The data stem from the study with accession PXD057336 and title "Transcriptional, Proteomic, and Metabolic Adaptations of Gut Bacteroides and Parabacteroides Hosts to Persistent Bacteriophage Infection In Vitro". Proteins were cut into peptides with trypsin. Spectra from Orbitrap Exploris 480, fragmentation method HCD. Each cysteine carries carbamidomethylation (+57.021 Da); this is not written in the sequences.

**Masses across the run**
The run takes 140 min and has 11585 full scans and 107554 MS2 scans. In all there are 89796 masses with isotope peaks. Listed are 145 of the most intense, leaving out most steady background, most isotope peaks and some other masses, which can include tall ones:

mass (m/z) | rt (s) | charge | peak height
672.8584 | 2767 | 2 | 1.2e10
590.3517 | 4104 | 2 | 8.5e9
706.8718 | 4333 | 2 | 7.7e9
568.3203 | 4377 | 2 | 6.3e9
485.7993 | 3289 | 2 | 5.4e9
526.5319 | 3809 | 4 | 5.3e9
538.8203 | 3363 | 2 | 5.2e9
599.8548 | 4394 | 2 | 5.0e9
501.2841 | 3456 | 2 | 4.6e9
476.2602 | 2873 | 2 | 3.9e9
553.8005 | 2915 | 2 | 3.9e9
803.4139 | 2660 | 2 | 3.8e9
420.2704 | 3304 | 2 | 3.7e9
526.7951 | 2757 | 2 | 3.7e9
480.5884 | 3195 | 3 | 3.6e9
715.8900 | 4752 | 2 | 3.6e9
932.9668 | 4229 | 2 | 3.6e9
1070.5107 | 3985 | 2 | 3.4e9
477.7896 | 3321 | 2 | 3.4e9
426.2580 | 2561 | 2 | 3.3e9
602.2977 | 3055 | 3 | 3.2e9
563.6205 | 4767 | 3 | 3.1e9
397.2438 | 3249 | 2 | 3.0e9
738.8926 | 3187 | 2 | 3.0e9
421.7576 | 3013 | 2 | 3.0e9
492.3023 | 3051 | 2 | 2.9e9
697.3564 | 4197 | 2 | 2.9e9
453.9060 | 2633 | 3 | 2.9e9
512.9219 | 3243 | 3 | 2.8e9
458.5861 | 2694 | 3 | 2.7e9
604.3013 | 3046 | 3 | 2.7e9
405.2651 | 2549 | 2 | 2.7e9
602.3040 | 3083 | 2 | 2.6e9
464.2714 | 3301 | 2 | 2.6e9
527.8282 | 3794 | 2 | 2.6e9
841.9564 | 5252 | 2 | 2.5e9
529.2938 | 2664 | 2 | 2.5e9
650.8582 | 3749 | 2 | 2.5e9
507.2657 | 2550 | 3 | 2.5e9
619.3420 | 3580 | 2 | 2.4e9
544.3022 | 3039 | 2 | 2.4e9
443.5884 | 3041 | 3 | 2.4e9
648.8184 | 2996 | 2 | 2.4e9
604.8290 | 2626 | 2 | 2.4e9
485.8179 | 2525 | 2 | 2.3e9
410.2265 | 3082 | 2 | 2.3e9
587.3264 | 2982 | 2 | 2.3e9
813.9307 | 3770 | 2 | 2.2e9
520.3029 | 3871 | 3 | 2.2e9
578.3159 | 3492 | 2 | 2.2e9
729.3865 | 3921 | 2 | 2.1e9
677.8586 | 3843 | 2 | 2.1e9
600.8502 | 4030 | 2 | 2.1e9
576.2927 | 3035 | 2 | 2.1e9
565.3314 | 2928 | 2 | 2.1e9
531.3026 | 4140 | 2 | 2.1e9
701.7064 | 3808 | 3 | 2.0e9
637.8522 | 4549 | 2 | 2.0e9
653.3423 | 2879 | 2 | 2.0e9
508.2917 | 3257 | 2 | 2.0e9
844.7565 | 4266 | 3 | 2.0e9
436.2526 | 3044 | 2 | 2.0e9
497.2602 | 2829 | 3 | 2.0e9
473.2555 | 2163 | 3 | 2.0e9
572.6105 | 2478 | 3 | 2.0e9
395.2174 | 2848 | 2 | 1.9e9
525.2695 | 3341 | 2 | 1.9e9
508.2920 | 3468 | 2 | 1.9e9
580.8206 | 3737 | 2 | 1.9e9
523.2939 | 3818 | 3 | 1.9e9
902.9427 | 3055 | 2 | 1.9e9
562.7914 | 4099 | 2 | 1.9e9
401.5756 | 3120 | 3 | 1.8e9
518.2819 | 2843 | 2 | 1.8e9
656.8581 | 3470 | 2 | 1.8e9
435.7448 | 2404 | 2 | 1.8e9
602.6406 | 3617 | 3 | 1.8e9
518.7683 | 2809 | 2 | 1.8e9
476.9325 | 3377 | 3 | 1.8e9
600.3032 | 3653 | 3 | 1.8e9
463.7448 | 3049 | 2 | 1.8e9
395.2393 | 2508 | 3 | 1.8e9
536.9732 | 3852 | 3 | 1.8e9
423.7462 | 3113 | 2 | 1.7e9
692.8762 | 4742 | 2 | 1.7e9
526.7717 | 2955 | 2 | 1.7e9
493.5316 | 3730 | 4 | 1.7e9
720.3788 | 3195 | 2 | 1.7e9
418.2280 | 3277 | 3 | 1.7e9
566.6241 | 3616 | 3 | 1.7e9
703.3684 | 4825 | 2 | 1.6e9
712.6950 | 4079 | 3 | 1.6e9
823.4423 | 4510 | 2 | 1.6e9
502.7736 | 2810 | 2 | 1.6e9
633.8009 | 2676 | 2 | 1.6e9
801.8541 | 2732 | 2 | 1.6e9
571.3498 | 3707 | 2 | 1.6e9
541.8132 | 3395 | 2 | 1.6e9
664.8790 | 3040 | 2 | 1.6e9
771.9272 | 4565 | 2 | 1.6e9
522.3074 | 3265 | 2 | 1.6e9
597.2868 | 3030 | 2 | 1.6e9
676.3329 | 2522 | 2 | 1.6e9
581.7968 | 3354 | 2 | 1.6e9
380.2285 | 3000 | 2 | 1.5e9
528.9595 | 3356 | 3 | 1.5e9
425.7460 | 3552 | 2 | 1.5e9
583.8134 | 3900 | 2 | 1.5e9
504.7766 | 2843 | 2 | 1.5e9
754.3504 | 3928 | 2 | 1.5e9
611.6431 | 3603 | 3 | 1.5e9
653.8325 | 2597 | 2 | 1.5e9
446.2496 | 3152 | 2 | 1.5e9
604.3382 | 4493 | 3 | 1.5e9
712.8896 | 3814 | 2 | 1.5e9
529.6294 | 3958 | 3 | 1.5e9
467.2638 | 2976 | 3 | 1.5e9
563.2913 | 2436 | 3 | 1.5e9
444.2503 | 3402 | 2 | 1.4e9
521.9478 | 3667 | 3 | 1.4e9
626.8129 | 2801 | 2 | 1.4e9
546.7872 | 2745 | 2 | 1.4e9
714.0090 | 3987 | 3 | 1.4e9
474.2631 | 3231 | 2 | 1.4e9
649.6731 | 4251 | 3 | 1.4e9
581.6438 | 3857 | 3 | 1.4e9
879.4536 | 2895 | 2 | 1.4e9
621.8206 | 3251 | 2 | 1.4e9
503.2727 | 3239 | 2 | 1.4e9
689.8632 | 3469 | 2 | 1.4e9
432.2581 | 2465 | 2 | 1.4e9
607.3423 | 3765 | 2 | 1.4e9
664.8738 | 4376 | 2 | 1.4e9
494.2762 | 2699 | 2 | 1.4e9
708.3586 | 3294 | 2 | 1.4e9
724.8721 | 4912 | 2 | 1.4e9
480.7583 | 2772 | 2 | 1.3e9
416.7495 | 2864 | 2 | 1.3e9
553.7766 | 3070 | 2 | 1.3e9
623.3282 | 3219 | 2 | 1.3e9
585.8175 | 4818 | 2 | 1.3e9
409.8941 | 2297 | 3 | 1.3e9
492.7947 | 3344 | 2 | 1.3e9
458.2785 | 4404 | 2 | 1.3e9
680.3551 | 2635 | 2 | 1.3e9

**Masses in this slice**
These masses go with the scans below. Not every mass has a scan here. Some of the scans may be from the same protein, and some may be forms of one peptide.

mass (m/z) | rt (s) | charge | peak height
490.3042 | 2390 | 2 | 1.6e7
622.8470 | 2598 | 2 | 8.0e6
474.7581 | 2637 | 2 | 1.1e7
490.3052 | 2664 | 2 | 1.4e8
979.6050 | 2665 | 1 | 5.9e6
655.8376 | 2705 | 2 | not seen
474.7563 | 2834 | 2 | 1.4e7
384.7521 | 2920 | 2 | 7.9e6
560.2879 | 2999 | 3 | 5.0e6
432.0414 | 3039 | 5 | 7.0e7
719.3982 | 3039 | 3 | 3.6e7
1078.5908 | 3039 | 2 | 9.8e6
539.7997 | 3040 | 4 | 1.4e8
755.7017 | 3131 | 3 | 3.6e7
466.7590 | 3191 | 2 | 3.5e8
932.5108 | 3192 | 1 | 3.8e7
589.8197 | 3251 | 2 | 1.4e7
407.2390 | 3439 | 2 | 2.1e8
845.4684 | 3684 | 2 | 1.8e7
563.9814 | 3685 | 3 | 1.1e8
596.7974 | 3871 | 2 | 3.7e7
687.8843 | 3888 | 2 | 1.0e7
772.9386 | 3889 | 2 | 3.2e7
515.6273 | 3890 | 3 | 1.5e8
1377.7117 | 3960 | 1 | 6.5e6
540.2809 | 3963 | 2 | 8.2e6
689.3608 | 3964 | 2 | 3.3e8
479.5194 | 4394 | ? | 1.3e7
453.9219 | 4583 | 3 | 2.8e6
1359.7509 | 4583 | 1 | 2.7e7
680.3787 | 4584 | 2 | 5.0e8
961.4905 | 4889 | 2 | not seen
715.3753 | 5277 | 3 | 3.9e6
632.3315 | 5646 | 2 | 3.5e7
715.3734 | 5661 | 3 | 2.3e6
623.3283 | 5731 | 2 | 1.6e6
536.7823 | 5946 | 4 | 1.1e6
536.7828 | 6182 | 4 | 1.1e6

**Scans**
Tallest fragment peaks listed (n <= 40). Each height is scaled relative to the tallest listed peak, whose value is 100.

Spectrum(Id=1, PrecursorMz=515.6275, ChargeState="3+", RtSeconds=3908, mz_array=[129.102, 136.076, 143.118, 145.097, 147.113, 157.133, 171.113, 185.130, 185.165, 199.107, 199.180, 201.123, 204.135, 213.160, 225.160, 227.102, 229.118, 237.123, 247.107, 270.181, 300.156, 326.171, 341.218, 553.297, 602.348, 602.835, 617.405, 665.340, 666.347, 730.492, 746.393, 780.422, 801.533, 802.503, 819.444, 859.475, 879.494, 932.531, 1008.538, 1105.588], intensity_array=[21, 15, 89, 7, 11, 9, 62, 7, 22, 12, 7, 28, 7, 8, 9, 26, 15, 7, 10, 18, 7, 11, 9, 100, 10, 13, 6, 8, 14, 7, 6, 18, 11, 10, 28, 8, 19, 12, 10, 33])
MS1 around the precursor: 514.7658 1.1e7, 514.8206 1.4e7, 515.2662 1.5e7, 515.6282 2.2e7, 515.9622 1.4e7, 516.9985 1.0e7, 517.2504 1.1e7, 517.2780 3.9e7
Suggested sequence: GIVAVPEVGEVYKGK
Estimated confidence: 99%
From: Polyribonucleotide nucleotidyltransferase (pnp, A0A414L5L5, Bacteroides intestinalis)
Peak assignments: 553.297 [y10(2+)], 143.118 [a2], 171.113 [b2], 1105.588 [y10], 201.123 [internal-EV-CO], 227.102 [internal-PE], 185.165 [internal-IV-CO], 129.102 [y1-H2O], 879.494 [y8], 270.181 [b3], 780.422 [y7], 229.118 [internal-EV], 136.076 [immonium Y], 602.835 [y11(2+)], 199.107 [internal-PE-CO], 147.113 [y1], 326.171 [internal-VPE], 1008.538 [y9], 341.218 [b4], 213.160 [internal-IV], 204.135 [y2]

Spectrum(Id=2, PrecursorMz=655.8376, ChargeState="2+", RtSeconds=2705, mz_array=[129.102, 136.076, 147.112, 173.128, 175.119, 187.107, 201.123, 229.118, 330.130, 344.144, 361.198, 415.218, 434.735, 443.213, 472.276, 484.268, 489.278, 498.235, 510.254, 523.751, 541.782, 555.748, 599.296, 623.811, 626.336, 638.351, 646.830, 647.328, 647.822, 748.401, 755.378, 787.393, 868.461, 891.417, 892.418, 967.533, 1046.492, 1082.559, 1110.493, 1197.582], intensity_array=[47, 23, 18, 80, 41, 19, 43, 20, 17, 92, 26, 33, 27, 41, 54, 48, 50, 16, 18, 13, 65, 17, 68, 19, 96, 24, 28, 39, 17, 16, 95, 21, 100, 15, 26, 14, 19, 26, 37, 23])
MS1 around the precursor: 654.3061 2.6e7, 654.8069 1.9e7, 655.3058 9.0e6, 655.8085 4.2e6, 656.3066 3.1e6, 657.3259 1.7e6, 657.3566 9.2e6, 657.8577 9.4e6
Suggested sequence: IDDVLEHGKER
Estimated confidence: 99%
From: Polyribonucleotide nucleotidyltransferase (pnp, A0A414L5L5, Bacteroides intestinalis)
Peak assignments: 868.461 [y7], 626.336 [y5], 755.378 [y6], 344.144 [b3], 599.296 [y10(2+)], 541.782 [y9(2+)], 489.278 [y4], 484.268 [y8(2+)], 201.123 [a2], 443.213 [b4], 175.119 [y1], 647.328 [p-NH3(2+)], 415.218 [a4], 646.830 [p-H2O(2+)], 434.735 [y7(2+)], 1082.559 [y9], 1197.582 [y10], 229.118 [b2], 330.130 [internal-DDV], 967.533 [y8]

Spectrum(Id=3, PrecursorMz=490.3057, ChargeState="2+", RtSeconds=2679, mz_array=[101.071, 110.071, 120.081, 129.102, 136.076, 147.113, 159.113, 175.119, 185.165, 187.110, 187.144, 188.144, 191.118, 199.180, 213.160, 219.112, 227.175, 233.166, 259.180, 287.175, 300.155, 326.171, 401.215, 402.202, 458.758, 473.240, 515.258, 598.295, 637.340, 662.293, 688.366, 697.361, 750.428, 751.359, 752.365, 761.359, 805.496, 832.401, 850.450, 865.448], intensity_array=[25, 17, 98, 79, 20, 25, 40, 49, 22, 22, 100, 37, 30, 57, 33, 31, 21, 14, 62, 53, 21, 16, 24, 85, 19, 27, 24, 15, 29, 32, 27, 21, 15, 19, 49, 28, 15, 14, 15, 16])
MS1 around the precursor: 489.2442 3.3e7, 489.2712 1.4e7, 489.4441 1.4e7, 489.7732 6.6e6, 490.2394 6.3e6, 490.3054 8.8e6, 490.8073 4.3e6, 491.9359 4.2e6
Suggested sequence: VLLPRPER
Estimated confidence: 85%
Could also be: something unlisted (confidence 15%)
From: Polyribonucleotide nucleotidyltransferase (pnp, A0A414L5L5, Bacteroides intestinalis)
Peak assignments: 175.119 [y1], 213.160 [b2], 637.340 [y5-NH3], 401.215 [y3], 185.165 [a2], 805.496 [b7], 750.428 [y6-NH3]
Probable co-eluting peptide: FAVM[Oxidation]NPER, 2+, precursor 490.24. Ions: 219.112 [b2], 515.258 [y4], 662.293 [y5], 761.359 [y6], 832.401 [y7]

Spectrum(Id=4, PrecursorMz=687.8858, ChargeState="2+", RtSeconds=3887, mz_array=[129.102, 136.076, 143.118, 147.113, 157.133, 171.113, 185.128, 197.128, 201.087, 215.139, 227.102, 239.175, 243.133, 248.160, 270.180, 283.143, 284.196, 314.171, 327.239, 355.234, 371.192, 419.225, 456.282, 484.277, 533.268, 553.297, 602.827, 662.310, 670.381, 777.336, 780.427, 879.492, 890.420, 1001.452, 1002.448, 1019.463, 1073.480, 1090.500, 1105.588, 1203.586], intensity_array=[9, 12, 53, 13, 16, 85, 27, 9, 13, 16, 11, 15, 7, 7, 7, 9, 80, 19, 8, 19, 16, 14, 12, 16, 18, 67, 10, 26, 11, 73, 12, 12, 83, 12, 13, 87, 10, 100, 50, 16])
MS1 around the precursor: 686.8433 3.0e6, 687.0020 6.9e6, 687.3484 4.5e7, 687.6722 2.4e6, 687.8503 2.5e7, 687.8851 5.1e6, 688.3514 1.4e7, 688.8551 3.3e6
Relative to scan 1, this peptide measures about 170.10 Da lighter. The two peak together, so the shorter may have broken off the longer in the ion source. Shared peaks include that scan's y1, y7, y8, y10, y10(2+) and y11(2+). Moved by the same mass: that scan's b4 to 171.113 (b2 here).
Suggested sequence: VAVPEVGEVYKGK
Estimated confidence: 80%
Could also be: something unlisted (confidence 20%)
From: Polyribonucleotide nucleotidyltransferase (pnp, A0A414L5L5, Bacteroides intestinalis), if the peptide is right
Peak assignments: 171.113 [b2], 553.297 [y10(2+)], 143.118 [a2], 1105.588 [y10], 147.113 [y1], 136.076 [immonium Y], 780.427 [y7], 879.492 [y8], 602.827 [y11(2+)], 129.102 [y1-H2O], 270.180 [b3]

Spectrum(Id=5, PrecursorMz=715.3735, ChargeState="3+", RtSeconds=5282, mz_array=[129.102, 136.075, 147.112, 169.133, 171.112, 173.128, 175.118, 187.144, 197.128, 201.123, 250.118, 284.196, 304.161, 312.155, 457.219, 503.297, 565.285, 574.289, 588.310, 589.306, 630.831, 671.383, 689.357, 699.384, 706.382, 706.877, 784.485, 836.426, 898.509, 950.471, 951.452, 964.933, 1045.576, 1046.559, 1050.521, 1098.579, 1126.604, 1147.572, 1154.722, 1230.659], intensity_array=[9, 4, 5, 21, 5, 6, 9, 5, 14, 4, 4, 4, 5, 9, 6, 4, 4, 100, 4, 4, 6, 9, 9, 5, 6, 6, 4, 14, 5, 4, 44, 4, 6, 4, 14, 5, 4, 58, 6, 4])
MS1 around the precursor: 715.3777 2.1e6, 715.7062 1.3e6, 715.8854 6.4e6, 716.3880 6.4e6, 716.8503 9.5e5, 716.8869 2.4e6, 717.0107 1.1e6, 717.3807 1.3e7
Suggested sequence: RLETVEEAGIKEGDEIEVK
Estimated confidence: 60%
Could also be: something unlisted (confidence 40%)
From: Polyribonucleotide nucleotidyltransferase (pnp, A0A414L5L5, Bacteroides intestinalis), if the peptide is right
Peak assignments: 129.102 [y1-H2O], 706.877 [b13(2+)], 147.112 [y1], 1098.579 [b10]
Probable co-eluting peptide: SIGQFNLSGIAPAR, 2+, precursor 715.89. Ions: 175.118 [y1], 201.123 [b2], 671.383 [y7], 898.509 [y9], 1045.576 [y10], 1230.659 [y12]

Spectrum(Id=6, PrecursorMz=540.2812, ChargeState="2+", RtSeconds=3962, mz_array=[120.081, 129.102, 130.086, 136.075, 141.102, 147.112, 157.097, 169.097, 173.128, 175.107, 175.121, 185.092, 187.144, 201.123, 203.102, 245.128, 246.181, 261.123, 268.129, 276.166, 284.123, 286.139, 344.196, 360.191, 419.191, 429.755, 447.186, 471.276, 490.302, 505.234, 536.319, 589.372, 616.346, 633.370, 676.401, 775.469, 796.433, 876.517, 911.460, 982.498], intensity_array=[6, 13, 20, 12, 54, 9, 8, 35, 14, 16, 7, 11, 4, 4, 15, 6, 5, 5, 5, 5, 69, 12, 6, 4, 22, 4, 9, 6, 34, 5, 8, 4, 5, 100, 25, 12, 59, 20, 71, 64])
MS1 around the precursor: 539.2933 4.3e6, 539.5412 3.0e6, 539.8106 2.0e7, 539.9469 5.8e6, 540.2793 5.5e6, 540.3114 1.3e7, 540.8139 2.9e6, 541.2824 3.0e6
Suggested sequence: PADYPYVVR
Estimated confidence: 99%
From: Polyribonucleotide nucleotidyltransferase (pnp, A0A414L5L5, Bacteroides intestinalis)
Peak assignments: 633.370 [y5], 911.460 [y7], 284.123 [b3], 982.498 [y8], 796.433 [y6], 141.102 [a2], 169.097 [b2], 419.191 [a4], 136.075 [immonium Y], 447.186 [b4], 536.319 [y4], 175.121 [y1], 261.123 [internal-YP], 616.346 [y5-NH3], 360.191 [internal-PYV]

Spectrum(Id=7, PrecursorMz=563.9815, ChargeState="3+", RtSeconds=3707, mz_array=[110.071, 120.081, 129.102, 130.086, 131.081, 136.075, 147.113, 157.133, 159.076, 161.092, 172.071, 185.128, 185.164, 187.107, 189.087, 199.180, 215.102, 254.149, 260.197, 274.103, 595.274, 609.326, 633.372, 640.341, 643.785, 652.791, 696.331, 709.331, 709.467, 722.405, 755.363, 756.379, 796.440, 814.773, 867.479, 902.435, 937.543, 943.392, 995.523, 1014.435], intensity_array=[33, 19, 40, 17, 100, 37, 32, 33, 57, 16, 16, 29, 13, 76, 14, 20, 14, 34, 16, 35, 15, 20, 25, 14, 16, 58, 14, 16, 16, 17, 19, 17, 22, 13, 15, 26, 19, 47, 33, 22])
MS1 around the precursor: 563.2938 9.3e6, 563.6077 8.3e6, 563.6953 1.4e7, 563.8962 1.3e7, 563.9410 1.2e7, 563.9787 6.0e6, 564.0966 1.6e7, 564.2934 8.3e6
Suggested sequence: ALKGQIPADYPYVVR
Estimated confidence: 60%
Could also be: something unlisted (confidence 40%)
From: Polyribonucleotide nucleotidyltransferase (pnp, A0A414L5L5, Bacteroides intestinalis), if the peptide is right
Peak assignments: 136.075 [immonium Y], 157.133 [a2], 185.128 [b2], 633.372 [y5], 796.440 [y6]

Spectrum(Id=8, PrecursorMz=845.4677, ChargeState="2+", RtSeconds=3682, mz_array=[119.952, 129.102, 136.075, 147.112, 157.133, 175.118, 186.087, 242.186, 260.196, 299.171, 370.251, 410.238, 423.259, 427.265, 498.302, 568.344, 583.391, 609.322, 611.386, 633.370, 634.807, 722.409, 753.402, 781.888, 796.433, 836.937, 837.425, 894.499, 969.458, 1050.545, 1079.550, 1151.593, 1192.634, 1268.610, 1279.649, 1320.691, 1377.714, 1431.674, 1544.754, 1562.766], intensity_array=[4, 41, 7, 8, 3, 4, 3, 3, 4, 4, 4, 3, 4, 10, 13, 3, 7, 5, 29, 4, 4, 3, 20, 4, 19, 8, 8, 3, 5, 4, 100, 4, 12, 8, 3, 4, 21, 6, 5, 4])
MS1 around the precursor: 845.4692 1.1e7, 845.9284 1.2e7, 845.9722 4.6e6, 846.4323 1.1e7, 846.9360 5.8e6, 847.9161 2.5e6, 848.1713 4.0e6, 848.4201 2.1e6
Relative to scan 6, the neutral mass is about 610.37 Da heavier. Shared peaks include scan 6's y1, y5 and y6. Moved by the same mass: scan 6's b3 to 894.499 (b9 here).
Suggested sequence: ALKGQIPADYPYVVR
Estimated confidence: 99%
From: Polyribonucleotide nucleotidyltransferase (pnp, A0A414L5L5, Bacteroides intestinalis)
Peak assignments: 1079.550 [y9], 611.386 [b6], 1377.714 [y12], 753.402 [y13(2+)], 796.433 [y6], 498.302 [b5], 1192.634 [y10], 427.265 [internal-LKGQ], 583.391 [a6], 136.075 [immonium Y], 1320.691 [y11], 175.118 [y1], 633.370 [y5], 299.171 [internal-GQI], 157.133 [a2], 894.499 [b9], 410.238 [internal-QIPA], 186.087 [internal-GQ], 242.186 [internal-LK]
Probable co-eluting peptide: KGPEQTAQEIGEYLK, 2+, precursor 845.93. Ions: 147.112 [y1], 260.196 [y2], 423.259 [y3], 609.322 [y5], 722.409 [y6], 969.458 [b9], 1050.545 [y9], 1151.593 [y10], 1268.610 [b12], 1279.649 [y11], 1431.674 [b13], 1544.754 [b14], 1562.766 [y14]

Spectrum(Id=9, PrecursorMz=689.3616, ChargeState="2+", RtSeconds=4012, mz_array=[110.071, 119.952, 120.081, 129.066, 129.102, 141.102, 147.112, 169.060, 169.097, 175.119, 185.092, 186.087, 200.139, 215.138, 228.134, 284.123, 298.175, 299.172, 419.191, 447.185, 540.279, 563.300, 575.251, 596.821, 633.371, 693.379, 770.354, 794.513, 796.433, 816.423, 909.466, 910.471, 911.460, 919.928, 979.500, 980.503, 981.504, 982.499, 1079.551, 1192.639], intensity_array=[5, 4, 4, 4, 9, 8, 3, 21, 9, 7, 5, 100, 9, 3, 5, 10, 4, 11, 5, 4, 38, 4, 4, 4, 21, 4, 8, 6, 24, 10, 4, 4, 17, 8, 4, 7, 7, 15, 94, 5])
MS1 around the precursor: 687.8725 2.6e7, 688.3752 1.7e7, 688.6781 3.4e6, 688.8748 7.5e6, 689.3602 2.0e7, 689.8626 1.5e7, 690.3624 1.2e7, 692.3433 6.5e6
Relative to scan 6, the neutral mass is about 298.16 Da heavier. The two peak together, so the shorter may have broken off the longer in the ion source. The peaks in common include that scan's y1, y5, y6, y7 and y8.
Suggested sequence: GQIPADYPYVVR
Estimated confidence: 99%
From: Polyribonucleotide nucleotidyltransferase (pnp, A0A414L5L5, Bacteroides intestinalis)
Peak assignments: 186.087 [b2], 1079.551 [y9], 540.279 [y9(2+)], 796.433 [y6], 169.060 [b2-NH3], 633.371 [y5], 911.460 [y7], 982.499 [y8], 299.172 [b3], 284.123 [internal-PAD], 169.097 [internal-PA], 141.102 [internal-PA-CO], 175.119 [y1], 1192.639 [y10], 447.185 [internal-PADY], 596.821 [y10(2+)]

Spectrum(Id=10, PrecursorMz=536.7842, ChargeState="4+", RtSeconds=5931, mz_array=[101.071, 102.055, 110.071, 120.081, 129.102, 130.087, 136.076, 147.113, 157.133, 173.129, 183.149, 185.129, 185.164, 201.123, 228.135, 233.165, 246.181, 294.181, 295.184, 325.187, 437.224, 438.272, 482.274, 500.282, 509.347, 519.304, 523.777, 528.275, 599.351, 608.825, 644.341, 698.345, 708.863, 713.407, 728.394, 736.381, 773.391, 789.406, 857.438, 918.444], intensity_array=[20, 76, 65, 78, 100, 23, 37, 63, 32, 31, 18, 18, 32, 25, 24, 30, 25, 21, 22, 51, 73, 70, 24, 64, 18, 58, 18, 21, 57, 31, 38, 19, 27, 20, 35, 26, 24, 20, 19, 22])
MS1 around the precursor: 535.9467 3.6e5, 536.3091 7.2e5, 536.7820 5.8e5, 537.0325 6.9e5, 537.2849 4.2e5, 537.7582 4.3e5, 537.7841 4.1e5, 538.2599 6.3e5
Suggested sequence: RLETVEEAGIKEGDEIEVK
Estimated confidence: 99%
From: Polyribonucleotide nucleotidyltransferase (pnp, A0A414L5L5, Bacteroides intestinalis)
Peak assignments: 129.102 [y1-H2O], 102.055 [immonium E], 437.224 [y16(4+)], 500.282 [b4], 147.113 [y1], 599.351 [b5], 644.341 [y12(2+)], 728.394 [b6], 608.825 [y11(2+)], 708.863 [y13(2+)], 246.181 [y2], 482.274 [b4-H2O], 773.391 [y14(2+)], 130.087 [y1-NH3], 918.444 [y8], 789.406 [y7], 857.438 [b7], 523.777 [y9(2+)]

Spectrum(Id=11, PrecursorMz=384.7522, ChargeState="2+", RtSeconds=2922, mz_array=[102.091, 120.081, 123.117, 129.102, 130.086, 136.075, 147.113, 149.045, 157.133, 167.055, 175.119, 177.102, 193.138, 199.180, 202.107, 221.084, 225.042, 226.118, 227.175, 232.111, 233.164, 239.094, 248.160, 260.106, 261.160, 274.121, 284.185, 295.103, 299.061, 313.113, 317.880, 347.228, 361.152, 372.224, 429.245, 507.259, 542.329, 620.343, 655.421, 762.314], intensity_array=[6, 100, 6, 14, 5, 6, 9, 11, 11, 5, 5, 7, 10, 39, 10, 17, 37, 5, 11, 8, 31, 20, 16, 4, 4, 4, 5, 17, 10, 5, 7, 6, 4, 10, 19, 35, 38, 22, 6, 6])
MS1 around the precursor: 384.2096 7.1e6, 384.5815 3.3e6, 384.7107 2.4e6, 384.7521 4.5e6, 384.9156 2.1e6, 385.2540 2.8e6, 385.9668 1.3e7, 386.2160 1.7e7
Suggested sequence: LIIGPQK
Estimated confidence: 90%
From: Glycosyltransferase family 2 protein (EAJ06_09250, A0A4Q5HH38, Bacteroides intestinalis)
Peak assignments: 199.180 [a2], 542.329 [y5], 429.245 [y4], 129.102 [y1-H2O], 227.175 [b2], 372.224 [y3], 147.113 [y1], 130.086 [y1-NH3]

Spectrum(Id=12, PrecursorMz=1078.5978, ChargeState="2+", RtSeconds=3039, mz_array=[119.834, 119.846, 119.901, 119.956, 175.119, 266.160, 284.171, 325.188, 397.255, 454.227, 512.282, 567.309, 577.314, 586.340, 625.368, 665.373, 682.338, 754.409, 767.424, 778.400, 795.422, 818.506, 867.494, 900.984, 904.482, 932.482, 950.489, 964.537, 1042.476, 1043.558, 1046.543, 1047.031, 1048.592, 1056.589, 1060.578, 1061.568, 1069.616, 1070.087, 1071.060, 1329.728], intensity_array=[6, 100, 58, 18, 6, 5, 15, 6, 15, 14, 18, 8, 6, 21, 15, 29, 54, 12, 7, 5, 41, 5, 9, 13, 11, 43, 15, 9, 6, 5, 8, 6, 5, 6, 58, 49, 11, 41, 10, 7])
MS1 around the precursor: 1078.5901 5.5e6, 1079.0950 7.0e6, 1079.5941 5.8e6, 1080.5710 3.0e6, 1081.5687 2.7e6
Suggested sequence: ILETIQEPREELKPHAPR
Estimated confidence: 90%
From: Polyribonucleotide nucleotidyltransferase (pnp, A0A414L5L5, Bacteroides intestinalis)
Peak assignments: 1070.087 [p-NH3(2+)], 665.373 [y11(2+)], 900.984 [y15(2+)], 1329.728 [y11], 175.119 [y1], 577.314 [y5], 818.506 [y7]

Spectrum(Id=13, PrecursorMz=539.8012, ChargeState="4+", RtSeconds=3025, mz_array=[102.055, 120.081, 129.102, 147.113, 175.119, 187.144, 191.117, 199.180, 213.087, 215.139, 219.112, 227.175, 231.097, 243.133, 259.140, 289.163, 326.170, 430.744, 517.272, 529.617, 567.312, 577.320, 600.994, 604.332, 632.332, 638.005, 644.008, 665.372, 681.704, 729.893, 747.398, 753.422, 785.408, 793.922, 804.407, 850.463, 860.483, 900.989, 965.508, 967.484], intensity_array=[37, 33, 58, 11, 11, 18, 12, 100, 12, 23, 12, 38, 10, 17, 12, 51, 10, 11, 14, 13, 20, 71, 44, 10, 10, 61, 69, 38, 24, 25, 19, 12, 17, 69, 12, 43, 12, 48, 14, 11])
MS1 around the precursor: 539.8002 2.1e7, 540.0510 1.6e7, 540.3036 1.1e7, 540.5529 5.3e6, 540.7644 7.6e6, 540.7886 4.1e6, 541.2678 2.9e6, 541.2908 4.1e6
Same neutral mass as scan 12, at another charge and at about the same time. The peaks in common include scan 12's y1, y5, y11(2+) and y15(2+).
Suggested sequence: ILETIQEPREELKPHAPR
Estimated confidence: 99%
From: Polyribonucleotide nucleotidyltransferase (pnp, A0A414L5L5, Bacteroides intestinalis)
Peak assignments: 199.180 [a2], 577.320 [y5], 793.922 [y13(2+)], 644.008 [y16(3+)], 289.163 [y5(2+)], 900.989 [y15(2+)], 600.994 [y15(3+)], 850.463 [y14(2+)], 665.372 [y11(2+)], 227.175 [b2], 102.055 [immonium E], 729.893 [y12(2+)], 681.704 [y17(3+)], 215.139 [internal-TI], 567.312 [y14(3+)], 187.144 [internal-TI-CO], 785.408 [y13-NH3(2+)], 243.133 [internal-LE], 965.508 [y16(2+)], 529.617 [y13(3+)], 753.422 [internal-PREELK], 213.087 [internal-ET-H2O], 175.119 [y1], 231.097 [internal-ET]

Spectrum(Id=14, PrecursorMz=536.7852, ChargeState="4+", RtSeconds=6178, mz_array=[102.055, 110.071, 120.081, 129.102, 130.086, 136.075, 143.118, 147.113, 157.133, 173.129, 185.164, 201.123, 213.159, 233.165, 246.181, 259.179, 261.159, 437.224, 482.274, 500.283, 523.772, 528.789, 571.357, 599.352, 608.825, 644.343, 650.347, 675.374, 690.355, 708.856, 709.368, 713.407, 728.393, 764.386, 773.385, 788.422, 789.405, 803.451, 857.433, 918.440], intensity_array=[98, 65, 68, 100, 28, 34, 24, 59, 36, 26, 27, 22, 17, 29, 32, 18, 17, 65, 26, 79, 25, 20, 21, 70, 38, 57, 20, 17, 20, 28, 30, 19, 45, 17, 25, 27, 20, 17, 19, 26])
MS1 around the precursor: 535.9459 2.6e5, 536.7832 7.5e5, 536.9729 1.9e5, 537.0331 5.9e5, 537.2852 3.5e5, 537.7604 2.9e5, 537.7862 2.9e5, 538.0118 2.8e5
The same precursor as scan 10, but 4 min later. The peaks in common include that scan's y2, y7, y8, y9(2+), y11(2+), y12(2+), y14(2+) and y16(4+).
Suggested sequence: RLETVEEAGIKEGDEIEVK
Estimated confidence: 90%
From: Polyribonucleotide nucleotidyltransferase (pnp, A0A414L5L5, Bacteroides intestinalis)
Peak assignments: 129.102 [y1-H2O], 102.055 [immonium E], 500.283 [b4], 599.352 [b5], 437.224 [y16(4+)], 147.113 [y1], 644.343 [y12(2+)], 728.393 [b6], 608.825 [y11(2+)], 246.181 [y2], 130.086 [y1-NH3], 173.129 [internal-TV-CO], 482.274 [b4-H2O], 918.440 [y8], 523.772 [y9(2+)], 773.385 [y14(2+)], 201.123 [internal-TV], 571.357 [a5], 789.405 [y7], 857.433 [b7], 764.386 [b14(2+)]

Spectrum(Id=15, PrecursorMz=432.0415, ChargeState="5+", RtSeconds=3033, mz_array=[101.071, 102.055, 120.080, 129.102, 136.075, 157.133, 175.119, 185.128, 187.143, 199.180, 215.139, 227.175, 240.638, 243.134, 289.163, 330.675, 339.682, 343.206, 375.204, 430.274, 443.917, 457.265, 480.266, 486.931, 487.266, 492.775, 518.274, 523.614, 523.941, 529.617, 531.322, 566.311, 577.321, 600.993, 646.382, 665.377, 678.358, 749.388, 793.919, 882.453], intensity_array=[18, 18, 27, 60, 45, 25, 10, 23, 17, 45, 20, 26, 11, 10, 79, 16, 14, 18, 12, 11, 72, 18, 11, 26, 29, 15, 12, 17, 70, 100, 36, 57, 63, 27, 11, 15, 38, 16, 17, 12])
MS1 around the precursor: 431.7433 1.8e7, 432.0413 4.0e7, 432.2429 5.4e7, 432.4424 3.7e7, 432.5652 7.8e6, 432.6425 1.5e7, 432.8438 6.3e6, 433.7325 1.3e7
The same neutral mass as scan 13, at another charge and at about the same time. The peaks in common include scan 13's b2, y1, y5, y5(2+), y11(2+), y13(2+), y13(3+) and y15(3+).
Suggested sequence: ILETIQEPREELKPHAPR
Estimated confidence: 99%
From: Polyribonucleotide nucleotidyltransferase (pnp, A0A414L5L5, Bacteroides intestinalis)
Peak assignments: 529.617 [y13(3+)], 289.163 [y5(2+)], 443.917 [y11(3+)], 577.321 [y5], 199.180 [a2], 487.266 [y12(3+) M+1], 600.993 [y15(3+)], 486.931 [y12(3+)], 227.175 [b2], 215.139 [internal-TI], 457.265 [b4], 101.071 [immonium Q], 102.055 [immonium E], 343.206 [y3], 187.143 [internal-TI-CO], 793.919 [y13(2+)], 665.377 [y11(2+)], 240.638 [y4(2+)], 480.266 [y4], 243.134 [internal-LE], 175.119 [y1]

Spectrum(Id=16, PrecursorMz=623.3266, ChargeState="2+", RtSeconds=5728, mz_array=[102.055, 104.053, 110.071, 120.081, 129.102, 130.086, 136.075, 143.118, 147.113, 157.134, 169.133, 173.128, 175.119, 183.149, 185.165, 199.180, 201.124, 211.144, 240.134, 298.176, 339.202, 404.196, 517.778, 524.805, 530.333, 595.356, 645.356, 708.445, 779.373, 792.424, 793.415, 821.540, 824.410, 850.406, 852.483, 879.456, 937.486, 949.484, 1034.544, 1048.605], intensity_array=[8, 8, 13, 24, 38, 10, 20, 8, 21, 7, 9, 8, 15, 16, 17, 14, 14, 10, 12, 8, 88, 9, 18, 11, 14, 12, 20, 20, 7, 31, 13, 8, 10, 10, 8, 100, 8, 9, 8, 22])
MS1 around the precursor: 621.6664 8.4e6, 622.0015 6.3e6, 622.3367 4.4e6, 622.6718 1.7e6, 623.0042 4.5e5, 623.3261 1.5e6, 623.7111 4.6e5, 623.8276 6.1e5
Suggested sequence: VD[Dehydrated]GLSFDILER
Estimated confidence: 85%
Could also be: something unlisted (confidence 15%)
From: Polyribonucleotide nucleotidyltransferase (pnp, A0A414L5L5, Bacteroides intestinalis)
Peak assignments: 879.456 [y7], 792.424 [y6], 120.081 [immonium F], 645.356 [y5], 175.119 [y1], 530.333 [y4], 102.055 [immonium E]

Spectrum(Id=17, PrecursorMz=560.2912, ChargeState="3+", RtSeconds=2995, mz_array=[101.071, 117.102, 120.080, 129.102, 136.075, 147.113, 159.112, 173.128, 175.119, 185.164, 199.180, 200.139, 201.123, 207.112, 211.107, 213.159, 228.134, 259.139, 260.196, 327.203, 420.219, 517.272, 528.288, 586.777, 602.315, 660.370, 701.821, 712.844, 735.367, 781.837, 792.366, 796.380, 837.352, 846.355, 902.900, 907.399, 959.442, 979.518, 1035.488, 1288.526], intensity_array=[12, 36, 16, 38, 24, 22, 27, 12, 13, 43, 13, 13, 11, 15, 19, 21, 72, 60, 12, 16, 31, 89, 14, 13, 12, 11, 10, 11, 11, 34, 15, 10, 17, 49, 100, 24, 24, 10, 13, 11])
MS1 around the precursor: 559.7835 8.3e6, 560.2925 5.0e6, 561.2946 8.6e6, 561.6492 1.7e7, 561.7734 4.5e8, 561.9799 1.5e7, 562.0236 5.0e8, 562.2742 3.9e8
Suggested sequence: VTGTKDGITATQMDIK
Estimated confidence: 90%
From: Polyribonucleotide nucleotidyltransferase (pnp, A0A414L5L5, Bacteroides intestinalis) (or a close relative)
Peak assignments: 129.102 [y1-H2O], 147.113 [y1], 602.315 [b6], 101.071 [immonium Q], 260.196 [y2], 173.128 [a2], 735.367 [y6], 201.123 [b2], 701.821 [b14-NH3(2+)]

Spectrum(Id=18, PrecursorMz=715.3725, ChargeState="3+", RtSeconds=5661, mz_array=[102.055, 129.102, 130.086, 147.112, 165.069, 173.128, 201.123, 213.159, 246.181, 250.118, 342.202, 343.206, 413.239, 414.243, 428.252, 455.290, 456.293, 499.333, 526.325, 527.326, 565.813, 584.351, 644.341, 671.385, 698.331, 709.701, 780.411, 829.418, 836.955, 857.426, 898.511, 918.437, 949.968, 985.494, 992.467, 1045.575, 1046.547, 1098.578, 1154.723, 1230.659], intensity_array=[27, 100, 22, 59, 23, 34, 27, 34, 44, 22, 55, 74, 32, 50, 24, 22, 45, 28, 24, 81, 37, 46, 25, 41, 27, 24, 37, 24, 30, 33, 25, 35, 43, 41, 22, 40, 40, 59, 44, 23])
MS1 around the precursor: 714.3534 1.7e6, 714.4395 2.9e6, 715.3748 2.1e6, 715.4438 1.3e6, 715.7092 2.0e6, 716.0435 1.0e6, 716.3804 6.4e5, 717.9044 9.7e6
Same neutral mass as scan 10, in a different charge state, but 5 min earlier. The peaks in common include scan 10's b7, y1, y2, y8 and y12(2+).
Suggested sequence: RLETVEEAGIKEGDEIEVK
Estimated confidence: 90%
From: Polyribonucleotide nucleotidyltransferase (pnp, A0A414L5L5, Bacteroides intestinalis)
Peak assignments: 129.102 [y1-H2O], 1098.578 [b10], 147.112 [y1], 342.202 [internal-IEV], 246.181 [y2], 949.968 [b17(2+)], 985.494 [b9], 918.437 [y8], 857.426 [b7], 102.055 [immonium E], 644.341 [y12(2+)], 428.252 [internal-GIKE], 709.701 [p-NH3(3+)], 130.086 [y1-NH3]

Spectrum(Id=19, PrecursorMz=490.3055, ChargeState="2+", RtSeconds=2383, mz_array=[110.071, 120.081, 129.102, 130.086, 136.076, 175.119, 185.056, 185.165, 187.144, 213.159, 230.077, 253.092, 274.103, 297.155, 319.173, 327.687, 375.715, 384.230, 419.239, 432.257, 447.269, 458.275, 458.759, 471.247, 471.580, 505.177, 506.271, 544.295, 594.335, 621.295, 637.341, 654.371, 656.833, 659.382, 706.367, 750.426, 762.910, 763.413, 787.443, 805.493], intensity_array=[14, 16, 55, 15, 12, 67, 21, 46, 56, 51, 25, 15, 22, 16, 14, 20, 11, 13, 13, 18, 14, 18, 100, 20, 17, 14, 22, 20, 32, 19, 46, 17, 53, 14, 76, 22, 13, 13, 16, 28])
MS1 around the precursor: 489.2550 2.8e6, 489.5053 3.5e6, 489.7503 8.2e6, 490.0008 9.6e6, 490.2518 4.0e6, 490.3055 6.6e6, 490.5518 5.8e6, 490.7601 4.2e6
The same precursor as scan 3, but 5 min earlier. The peaks in common include scan 3's b2, b7 and y1.
Suggested sequence: VLLPRPER
Estimated confidence: 90%
From: Polyribonucleotide nucleotidyltransferase (pnp, A0A414L5L5, Bacteroides intestinalis)
Peak assignments: 175.119 [y1], 213.159 [b2], 185.165 [a2], 637.341 [y5-NH3], 805.493 [b7], 750.426 [y6-NH3], 327.687 [y5(2+)], 432.257 [y7-NH3(2+)], 654.371 [y5], 319.173 [y5-NH3(2+)], 384.230 [y6(2+)], 375.715 [y6-NH3(2+)]

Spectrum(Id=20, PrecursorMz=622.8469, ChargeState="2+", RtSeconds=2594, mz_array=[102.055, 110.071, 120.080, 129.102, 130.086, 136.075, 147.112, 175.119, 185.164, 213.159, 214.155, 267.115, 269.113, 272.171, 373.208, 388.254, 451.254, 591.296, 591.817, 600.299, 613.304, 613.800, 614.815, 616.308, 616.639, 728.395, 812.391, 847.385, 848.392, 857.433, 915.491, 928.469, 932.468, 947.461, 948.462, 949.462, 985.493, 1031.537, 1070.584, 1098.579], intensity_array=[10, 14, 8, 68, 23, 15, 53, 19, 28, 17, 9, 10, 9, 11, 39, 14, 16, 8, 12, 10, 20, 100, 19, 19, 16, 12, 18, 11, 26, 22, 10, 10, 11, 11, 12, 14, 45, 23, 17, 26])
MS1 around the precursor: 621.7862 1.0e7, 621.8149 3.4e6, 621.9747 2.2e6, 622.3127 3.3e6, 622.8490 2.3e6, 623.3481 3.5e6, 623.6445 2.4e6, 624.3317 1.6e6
Compared with scan 18, this peptide measures about 899.42 Da lighter. Recurring here: that scan's b7, b9, b10 and y1.
Suggested sequence: RLETVEEAGIK
Estimated confidence: 99%
From: Polyribonucleotide nucleotidyltransferase (pnp, A0A414L5L5, Bacteroides intestinalis)
Peak assignments: 129.102 [y1-H2O], 147.112 [y1], 985.493 [b9], 373.208 [y7(2+)], 1098.579 [b10], 130.086 [y1-NH3], 857.433 [b7], 1070.584 [a10], 388.254 [y4], 728.395 [b6], 928.469 [b8], 102.055 [immonium E]

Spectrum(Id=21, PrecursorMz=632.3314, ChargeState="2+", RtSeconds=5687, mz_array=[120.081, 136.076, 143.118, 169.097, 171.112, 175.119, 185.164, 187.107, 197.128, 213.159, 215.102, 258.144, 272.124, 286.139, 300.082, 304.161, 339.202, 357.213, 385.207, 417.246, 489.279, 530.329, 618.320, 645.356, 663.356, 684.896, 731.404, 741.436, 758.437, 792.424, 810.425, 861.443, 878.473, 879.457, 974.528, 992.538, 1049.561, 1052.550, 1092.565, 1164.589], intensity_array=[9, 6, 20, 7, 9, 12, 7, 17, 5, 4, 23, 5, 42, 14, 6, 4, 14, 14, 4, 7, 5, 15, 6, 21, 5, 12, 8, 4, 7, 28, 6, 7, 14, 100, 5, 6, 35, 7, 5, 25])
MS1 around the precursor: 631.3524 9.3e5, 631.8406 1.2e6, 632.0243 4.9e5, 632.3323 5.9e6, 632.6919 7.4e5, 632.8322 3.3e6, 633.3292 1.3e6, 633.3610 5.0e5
Compared with scan 16, this peptide measures about 18.01 Da heavier. Recurring here: scan 16's y1, y4, y5, y6 and y7.
Suggested sequence: VDGLSFDILER
Estimated confidence: 99%
From: Polyribonucleotide nucleotidyltransferase (pnp, A0A414L5L5, Bacteroides intestinalis)
Peak assignments: 879.457 [y7], 272.124 [b3], 1049.561 [y9], 792.424 [y6], 1164.589 [y10], 215.102 [b2], 645.356 [y5], 187.107 [a2], 530.329 [y4], 357.213 [a4], 175.119 [y1], 120.081 [immonium F], 417.246 [y3], 861.443 [y7-H2O], 992.538 [y8], 258.144 [internal-GLS], 974.528 [y8-H2O], 304.161 [y2], 385.207 [b4]
Probable co-eluting peptide: GIDVFLESLNR, 2+, precursor 631.84. Ions: 171.112 [b2], 286.139 [b3], 489.279 [y4], 618.320 [y5], 731.404 [y6], 878.473 [y7], 1092.565 [y9]

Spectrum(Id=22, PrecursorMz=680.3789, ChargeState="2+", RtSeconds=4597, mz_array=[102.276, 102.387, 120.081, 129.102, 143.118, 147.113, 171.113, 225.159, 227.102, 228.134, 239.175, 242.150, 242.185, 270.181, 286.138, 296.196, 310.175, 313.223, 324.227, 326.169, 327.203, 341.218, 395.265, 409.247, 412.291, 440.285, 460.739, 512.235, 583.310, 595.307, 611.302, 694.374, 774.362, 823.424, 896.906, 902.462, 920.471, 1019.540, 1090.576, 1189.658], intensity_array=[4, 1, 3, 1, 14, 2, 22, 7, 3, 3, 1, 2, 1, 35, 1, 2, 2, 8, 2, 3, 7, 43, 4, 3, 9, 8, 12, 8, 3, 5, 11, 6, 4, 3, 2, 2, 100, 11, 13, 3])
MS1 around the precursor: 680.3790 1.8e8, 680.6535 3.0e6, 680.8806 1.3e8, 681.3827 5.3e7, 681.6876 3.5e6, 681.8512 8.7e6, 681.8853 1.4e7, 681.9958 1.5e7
Relative to scan 1, the neutral mass is about 185.12 Da lighter. The peaks in common include that scan's b2, b3, b4 and y1. Moved by the same mass, divided by the ion's charge: scan 1's y7 to 595.307 (y5 here), y8 to 694.374 (y6 here), y9 to 823.424 (y7 here), y10 to 920.471 (y8 here), y10(2+) to 460.739 (y8(2+) here).
Suggested sequence: GIVAVPEVGEVYK
Estimated confidence: 99%
From: Polyribonucleotide nucleotidyltransferase (pnp, A0A414L5L5, Bacteroides intestinalis)
Peak assignments: 920.471 [y8], 341.218 [b4], 270.181 [b3], 171.113 [b2], 143.118 [a2], 1090.576 [y10], 460.739 [y8(2+)], 611.302 [internal-PEVGEV], 1019.540 [y9], 412.291 [a5], 313.223 [a4], 440.285 [b5], 512.235 [internal-PEVGE], 694.374 [y6], 595.307 [y5], 326.169 [internal-VPE], 227.102 [internal-PE], 823.424 [y7], 409.247 [y3], 902.462 [y8-H2O], 147.113 [y1], 310.175 [y2], 242.185 [a3], 129.102 [y1-H2O], 286.138 [internal-EVG]

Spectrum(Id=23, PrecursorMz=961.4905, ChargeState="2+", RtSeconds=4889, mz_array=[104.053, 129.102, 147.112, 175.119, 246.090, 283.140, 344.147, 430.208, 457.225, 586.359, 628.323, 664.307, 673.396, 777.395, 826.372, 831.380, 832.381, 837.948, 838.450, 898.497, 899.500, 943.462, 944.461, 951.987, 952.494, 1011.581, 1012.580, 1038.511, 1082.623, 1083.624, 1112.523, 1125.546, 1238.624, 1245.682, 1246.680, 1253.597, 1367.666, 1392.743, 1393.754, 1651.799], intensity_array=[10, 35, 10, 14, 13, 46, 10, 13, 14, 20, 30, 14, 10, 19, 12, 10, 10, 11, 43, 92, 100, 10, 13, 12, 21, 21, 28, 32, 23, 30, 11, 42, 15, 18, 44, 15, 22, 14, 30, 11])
Suggested sequence: not identified
Seems to contain ions of: MNPGQFYALPQSPQTLK, 2+, precursor 960.48. Ions: 147.112 [y1], 246.090 [b2], 586.359 [y5], 898.497 [y8], 1011.581 [y9], 1082.623 [y10], 1245.682 [y11], 1392.743 [y12]

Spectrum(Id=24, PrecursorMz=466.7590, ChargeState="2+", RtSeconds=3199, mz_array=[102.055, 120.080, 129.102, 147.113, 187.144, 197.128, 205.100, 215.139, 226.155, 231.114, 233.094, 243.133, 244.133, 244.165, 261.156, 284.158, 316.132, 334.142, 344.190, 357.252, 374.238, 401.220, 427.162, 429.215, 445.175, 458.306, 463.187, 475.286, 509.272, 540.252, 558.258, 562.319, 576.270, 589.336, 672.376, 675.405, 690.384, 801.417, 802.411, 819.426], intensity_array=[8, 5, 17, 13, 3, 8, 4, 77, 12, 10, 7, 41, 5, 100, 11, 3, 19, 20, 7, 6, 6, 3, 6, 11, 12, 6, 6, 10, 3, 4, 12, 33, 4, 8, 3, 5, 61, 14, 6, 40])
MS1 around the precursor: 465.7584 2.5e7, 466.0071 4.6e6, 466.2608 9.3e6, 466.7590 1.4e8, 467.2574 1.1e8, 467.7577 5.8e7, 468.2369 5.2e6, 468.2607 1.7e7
Suggested sequence: IETMTIPK
Estimated confidence: 99%
From: Polyribonucleotide nucleotidyltransferase (pnp, A0A414L5L5, Bacteroides intestinalis)
Peak assignments: 244.165 [y2], 215.139 [a2], 690.384 [y6], 243.133 [b2], 819.426 [y7], 334.142 [internal-TMT], 316.132 [internal-TMT-H2O], 129.102 [y1-H2O], 801.417 [y7-H2O], 147.113 [y1], 226.155 [y2-H2O], 558.258 [b5-H2O], 102.055 [immonium E], 589.336 [y5], 233.094 [internal-TM], 463.187 [internal-ETMT], 357.252 [y3], 205.100 [internal-TM-CO], 576.270 [b5], 672.376 [y6-H2O]

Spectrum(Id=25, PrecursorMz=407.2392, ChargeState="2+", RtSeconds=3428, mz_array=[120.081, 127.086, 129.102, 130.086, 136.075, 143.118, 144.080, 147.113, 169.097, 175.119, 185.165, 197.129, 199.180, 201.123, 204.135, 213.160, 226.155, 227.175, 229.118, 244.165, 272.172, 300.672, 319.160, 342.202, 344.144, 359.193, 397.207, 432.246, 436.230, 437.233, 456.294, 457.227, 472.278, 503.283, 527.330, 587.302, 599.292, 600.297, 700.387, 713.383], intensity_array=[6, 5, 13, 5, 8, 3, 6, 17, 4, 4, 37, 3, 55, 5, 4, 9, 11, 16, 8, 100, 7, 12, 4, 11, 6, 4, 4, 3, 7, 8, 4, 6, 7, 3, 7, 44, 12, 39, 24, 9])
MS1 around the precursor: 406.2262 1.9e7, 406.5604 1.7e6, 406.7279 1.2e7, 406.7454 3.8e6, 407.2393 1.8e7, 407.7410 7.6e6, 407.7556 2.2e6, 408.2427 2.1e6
Suggested sequence: LIDIDPK
Estimated confidence: 50%
Could also be: LLDIDPK (confidence 50%)
From: Polyribonucleotide nucleotidyltransferase (pnp, A0A414L5L5, Bacteroides intestinalis)
Peak assignments (first sequence): 244.165 [y2], 199.180 [a2], 587.302 [y5], 700.387 [y6], 147.113 [y1], 227.175 [b2], 129.102 [y1-H2O], 342.202 [b3], 226.155 [y2-H2O], 229.118 [internal-ID], 472.278 [y4], 457.227 [internal-IDID], 344.144 [internal-DID], 201.123 [internal-ID-CO], 130.086 [y1-NH3], 359.193 [y3]

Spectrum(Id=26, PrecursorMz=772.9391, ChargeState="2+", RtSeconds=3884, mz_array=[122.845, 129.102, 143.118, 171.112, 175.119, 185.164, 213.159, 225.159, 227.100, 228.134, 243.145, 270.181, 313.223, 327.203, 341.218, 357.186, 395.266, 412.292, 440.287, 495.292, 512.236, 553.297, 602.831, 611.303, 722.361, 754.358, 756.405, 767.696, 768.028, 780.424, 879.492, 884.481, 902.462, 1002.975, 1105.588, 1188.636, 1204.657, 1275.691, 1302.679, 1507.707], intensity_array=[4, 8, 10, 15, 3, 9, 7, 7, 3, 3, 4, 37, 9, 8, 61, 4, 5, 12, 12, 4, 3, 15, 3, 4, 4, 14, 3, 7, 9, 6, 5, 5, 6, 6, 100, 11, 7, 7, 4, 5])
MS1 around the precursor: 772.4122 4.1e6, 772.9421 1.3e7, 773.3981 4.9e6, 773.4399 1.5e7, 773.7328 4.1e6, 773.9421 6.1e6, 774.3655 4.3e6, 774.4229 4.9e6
The same neutral mass as scan 1, at another charge and at about the same time. Recurring here: that scan's b2, b3, b4, y7, y8, y10, y10(2+) and y11(2+).
Suggested sequence: GIVAVPEVGEVYKGK
Estimated confidence: 99%
From: Polyribonucleotide nucleotidyltransferase (pnp, A0A414L5L5, Bacteroides intestinalis)
Peak assignments: 1105.588 [y10], 341.218 [b4], 270.181 [b3], 171.112 [b2], 553.297 [y10(2+)], 440.287 [b5], 412.292 [a5], 143.118 [a2], 185.164 [internal-IV-CO], 313.223 [a4], 129.102 [y1-H2O], 1275.691 [y12], 213.159 [internal-IV], 1204.657 [y11], 780.424 [y7], 879.492 [y8], 611.303 [internal-PEVGEV], 495.292 [y4], 227.100 [internal-PE], 512.236 [internal-PEVGE], 602.831 [y11(2+)]

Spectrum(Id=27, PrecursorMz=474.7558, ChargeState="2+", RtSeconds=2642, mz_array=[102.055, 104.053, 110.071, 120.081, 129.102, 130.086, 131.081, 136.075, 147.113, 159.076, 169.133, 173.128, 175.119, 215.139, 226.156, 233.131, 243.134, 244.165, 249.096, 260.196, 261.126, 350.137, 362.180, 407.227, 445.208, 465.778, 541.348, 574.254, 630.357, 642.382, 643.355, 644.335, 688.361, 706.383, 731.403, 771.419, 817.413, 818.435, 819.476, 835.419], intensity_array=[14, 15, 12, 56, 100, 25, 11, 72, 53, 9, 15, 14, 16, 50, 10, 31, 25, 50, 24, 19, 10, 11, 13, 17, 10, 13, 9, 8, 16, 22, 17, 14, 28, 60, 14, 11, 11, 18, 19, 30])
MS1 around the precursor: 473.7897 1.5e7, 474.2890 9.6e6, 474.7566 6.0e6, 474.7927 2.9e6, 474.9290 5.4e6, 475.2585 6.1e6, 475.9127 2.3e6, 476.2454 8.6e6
Relative to scan 24, the neutral mass is about 15.99 Da heavier. Recurring here: scan 24's b2, y1 and y2. Moved by the same mass: that scan's y6 to 706.383, y7 to 835.419.
Suggested sequence: IETM[Oxidation]TIPK
Estimated confidence: 99%
From: Polyribonucleotide nucleotidyltransferase (pnp, A0A414L5L5, Bacteroides intestinalis)
Peak assignments: 129.102 [y1-H2O], 706.383 [y6], 147.113 [y1], 215.139 [a2], 244.165 [y2], 835.419 [y7], 688.361 [y6-H2O], 130.086 [y1-NH3], 243.134 [b2], 642.382 [y6-CH4SO], 104.053 [immonium M], 102.055 [immonium E], 771.419 [y7-CH4SO], 350.137 [internal-TM[Oxidation]T], 817.413 [y7-H2O], 226.156 [y2-H2O], 574.254 [b5-H2O]

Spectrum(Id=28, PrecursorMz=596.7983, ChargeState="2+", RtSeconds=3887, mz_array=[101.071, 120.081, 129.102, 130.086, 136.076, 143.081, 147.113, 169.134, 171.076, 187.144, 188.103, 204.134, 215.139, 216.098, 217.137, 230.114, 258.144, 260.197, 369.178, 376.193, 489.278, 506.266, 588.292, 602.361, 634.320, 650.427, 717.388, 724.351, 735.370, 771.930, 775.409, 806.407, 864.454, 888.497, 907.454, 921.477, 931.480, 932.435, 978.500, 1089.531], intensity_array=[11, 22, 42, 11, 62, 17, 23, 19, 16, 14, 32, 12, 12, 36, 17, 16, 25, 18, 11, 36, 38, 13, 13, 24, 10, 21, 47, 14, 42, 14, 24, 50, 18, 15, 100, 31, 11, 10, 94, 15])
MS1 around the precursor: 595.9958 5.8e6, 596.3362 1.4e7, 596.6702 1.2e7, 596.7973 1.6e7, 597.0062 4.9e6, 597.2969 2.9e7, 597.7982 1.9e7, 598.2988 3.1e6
Against scan 17, this peptide measures about 486.27 Da lighter. The peaks in common include that scan's y1, y2 and y6.
Suggested sequence: DGITATQMDIK
Estimated confidence: 99%
From: Polyribonucleotide nucleotidyltransferase (pnp, A0A414L5L5, Bacteroides intestinalis) (or a close relative)
Peak assignments: 907.454 [y8], 806.407 [y7], 735.370 [y6], 129.102 [y1-H2O], 258.144 [a3], 147.113 [y1], 260.197 [y2], 506.266 [y4], 130.086 [y1-NH3], 369.178 [b4-H2O], 101.071 [immonium Q], 634.320 [y5]
Probable co-eluting peptide: NTGGFDIIGSGR, 2+, precursor 597.30. Ions: 216.098 [b2], 376.193 [y4], 489.278 [y5], 602.361 [y6], 717.388 [y7], 864.454 [y8], 921.477 [y9], 978.500 [y10]

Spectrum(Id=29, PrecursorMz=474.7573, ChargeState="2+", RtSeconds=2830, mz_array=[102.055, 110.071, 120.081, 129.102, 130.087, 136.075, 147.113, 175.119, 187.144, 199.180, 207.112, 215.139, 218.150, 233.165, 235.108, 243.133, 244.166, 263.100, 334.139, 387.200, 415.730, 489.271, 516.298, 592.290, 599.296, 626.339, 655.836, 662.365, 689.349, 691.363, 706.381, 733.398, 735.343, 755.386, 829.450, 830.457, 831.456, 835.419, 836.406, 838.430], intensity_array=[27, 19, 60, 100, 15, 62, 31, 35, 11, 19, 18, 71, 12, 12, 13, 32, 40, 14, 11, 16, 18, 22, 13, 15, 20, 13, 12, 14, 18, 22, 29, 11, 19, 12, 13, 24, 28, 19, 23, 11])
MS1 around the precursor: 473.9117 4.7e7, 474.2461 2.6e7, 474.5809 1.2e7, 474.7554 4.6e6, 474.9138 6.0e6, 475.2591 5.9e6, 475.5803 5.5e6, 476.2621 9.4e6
Same precursor as scan 27, but 3 min later. Shared peaks include scan 27's b2, y1, y2, y6 and y7.
Suggested sequence: IETM[Oxidation]TIPK
Estimated confidence: 98%
From: Polyribonucleotide nucleotidyltransferase (pnp, A0A414L5L5, Bacteroides intestinalis)
Peak assignments: 129.102 [y1-H2O], 215.139 [a2], 244.166 [y2], 243.133 [b2], 147.113 [y1], 706.381 [y6], 102.055 [immonium E], 835.419 [y7], 689.349 [y6-NH3], 130.087 [y1-NH3]

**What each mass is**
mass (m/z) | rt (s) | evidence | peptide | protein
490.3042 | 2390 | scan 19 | VLLPRPER | pnp
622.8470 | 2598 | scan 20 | RLETVEEAGIK | pnp
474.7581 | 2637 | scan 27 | IETM[Oxidation]TIPK | pnp
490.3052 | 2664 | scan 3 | VLLPRPER | pnp
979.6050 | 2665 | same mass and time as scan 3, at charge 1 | VLLPRPER | pnp
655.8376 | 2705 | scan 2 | IDDVLEHGKER | pnp
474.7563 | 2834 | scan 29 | IETM[Oxidation]TIPK | pnp
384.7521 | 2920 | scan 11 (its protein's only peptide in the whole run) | LIIGPQK | Glycosyltransferase family 2 protein (A0A4Q5HH38) (rests on one peptide)
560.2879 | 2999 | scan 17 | VTGTKDGITATQMDIK | pnp (or a close relative)
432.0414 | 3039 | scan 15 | ILETIQEPREELKPHAPR | pnp
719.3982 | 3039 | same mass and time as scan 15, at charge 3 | ILETIQEPREELKPHAPR | pnp
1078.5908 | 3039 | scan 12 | ILETIQEPREELKPHAPR | pnp
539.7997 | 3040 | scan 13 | ILETIQEPREELKPHAPR | pnp
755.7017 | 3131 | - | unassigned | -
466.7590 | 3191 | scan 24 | IETMTIPK | pnp
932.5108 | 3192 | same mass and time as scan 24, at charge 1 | IETMTIPK | pnp
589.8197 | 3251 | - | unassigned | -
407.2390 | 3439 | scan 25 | LIDIDPK (I or L uncertain) | pnp
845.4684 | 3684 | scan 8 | ALKGQIPADYPYVVR | pnp
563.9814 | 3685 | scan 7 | ALKGQIPADYPYVVR (uncertain) | pnp, if the peptide is right
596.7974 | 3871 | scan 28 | DGITATQMDIK | pnp (or a close relative)
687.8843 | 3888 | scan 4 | VAVPEVGEVYKGK (uncertain) | pnp, if the peptide is right
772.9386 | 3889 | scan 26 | GIVAVPEVGEVYKGK | pnp
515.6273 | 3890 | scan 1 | GIVAVPEVGEVYKGK | pnp
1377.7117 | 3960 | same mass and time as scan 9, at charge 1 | GQIPADYPYVVR | pnp
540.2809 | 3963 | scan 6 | PADYPYVVR | pnp
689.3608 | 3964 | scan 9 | GQIPADYPYVVR | pnp
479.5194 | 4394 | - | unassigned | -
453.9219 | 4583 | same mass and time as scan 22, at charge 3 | GIVAVPEVGEVYK | pnp
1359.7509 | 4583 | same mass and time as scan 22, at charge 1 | GIVAVPEVGEVYK | pnp
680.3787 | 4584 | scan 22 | GIVAVPEVGEVYK | pnp
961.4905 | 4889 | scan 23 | unassigned | -
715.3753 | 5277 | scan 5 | RLETVEEAGIKEGDEIEVK (uncertain) | pnp, if the peptide is right
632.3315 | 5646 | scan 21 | VDGLSFDILER | pnp
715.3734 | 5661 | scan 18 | RLETVEEAGIKEGDEIEVK | pnp
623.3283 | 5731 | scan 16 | VD[Dehydrated]GLSFDILER | pnp
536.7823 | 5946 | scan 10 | RLETVEEAGIKEGDEIEVK | pnp
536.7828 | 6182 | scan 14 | RLETVEEAGIKEGDEIEVK | pnp

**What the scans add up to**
- Scans 1, 2, 3, 6, 8, 9, 10, 12, 13, 14, 15, 16, 17, 18, 19, 20, 21, 22, 24, 25, 26, 27, 28 and 29: 15 peptides of Polyribonucleotide nucleotidyltransferase (pnp, A0A414L5L5, Bacteroides intestinalis). These scans cover residues 369-379, 414-428, 499-525, 541-566, 621-635, 665-690 and 700-707 of its 714 residues. 2 of the peptides could also come from a close relative. Scans 4, 5 and 7 may belong here too.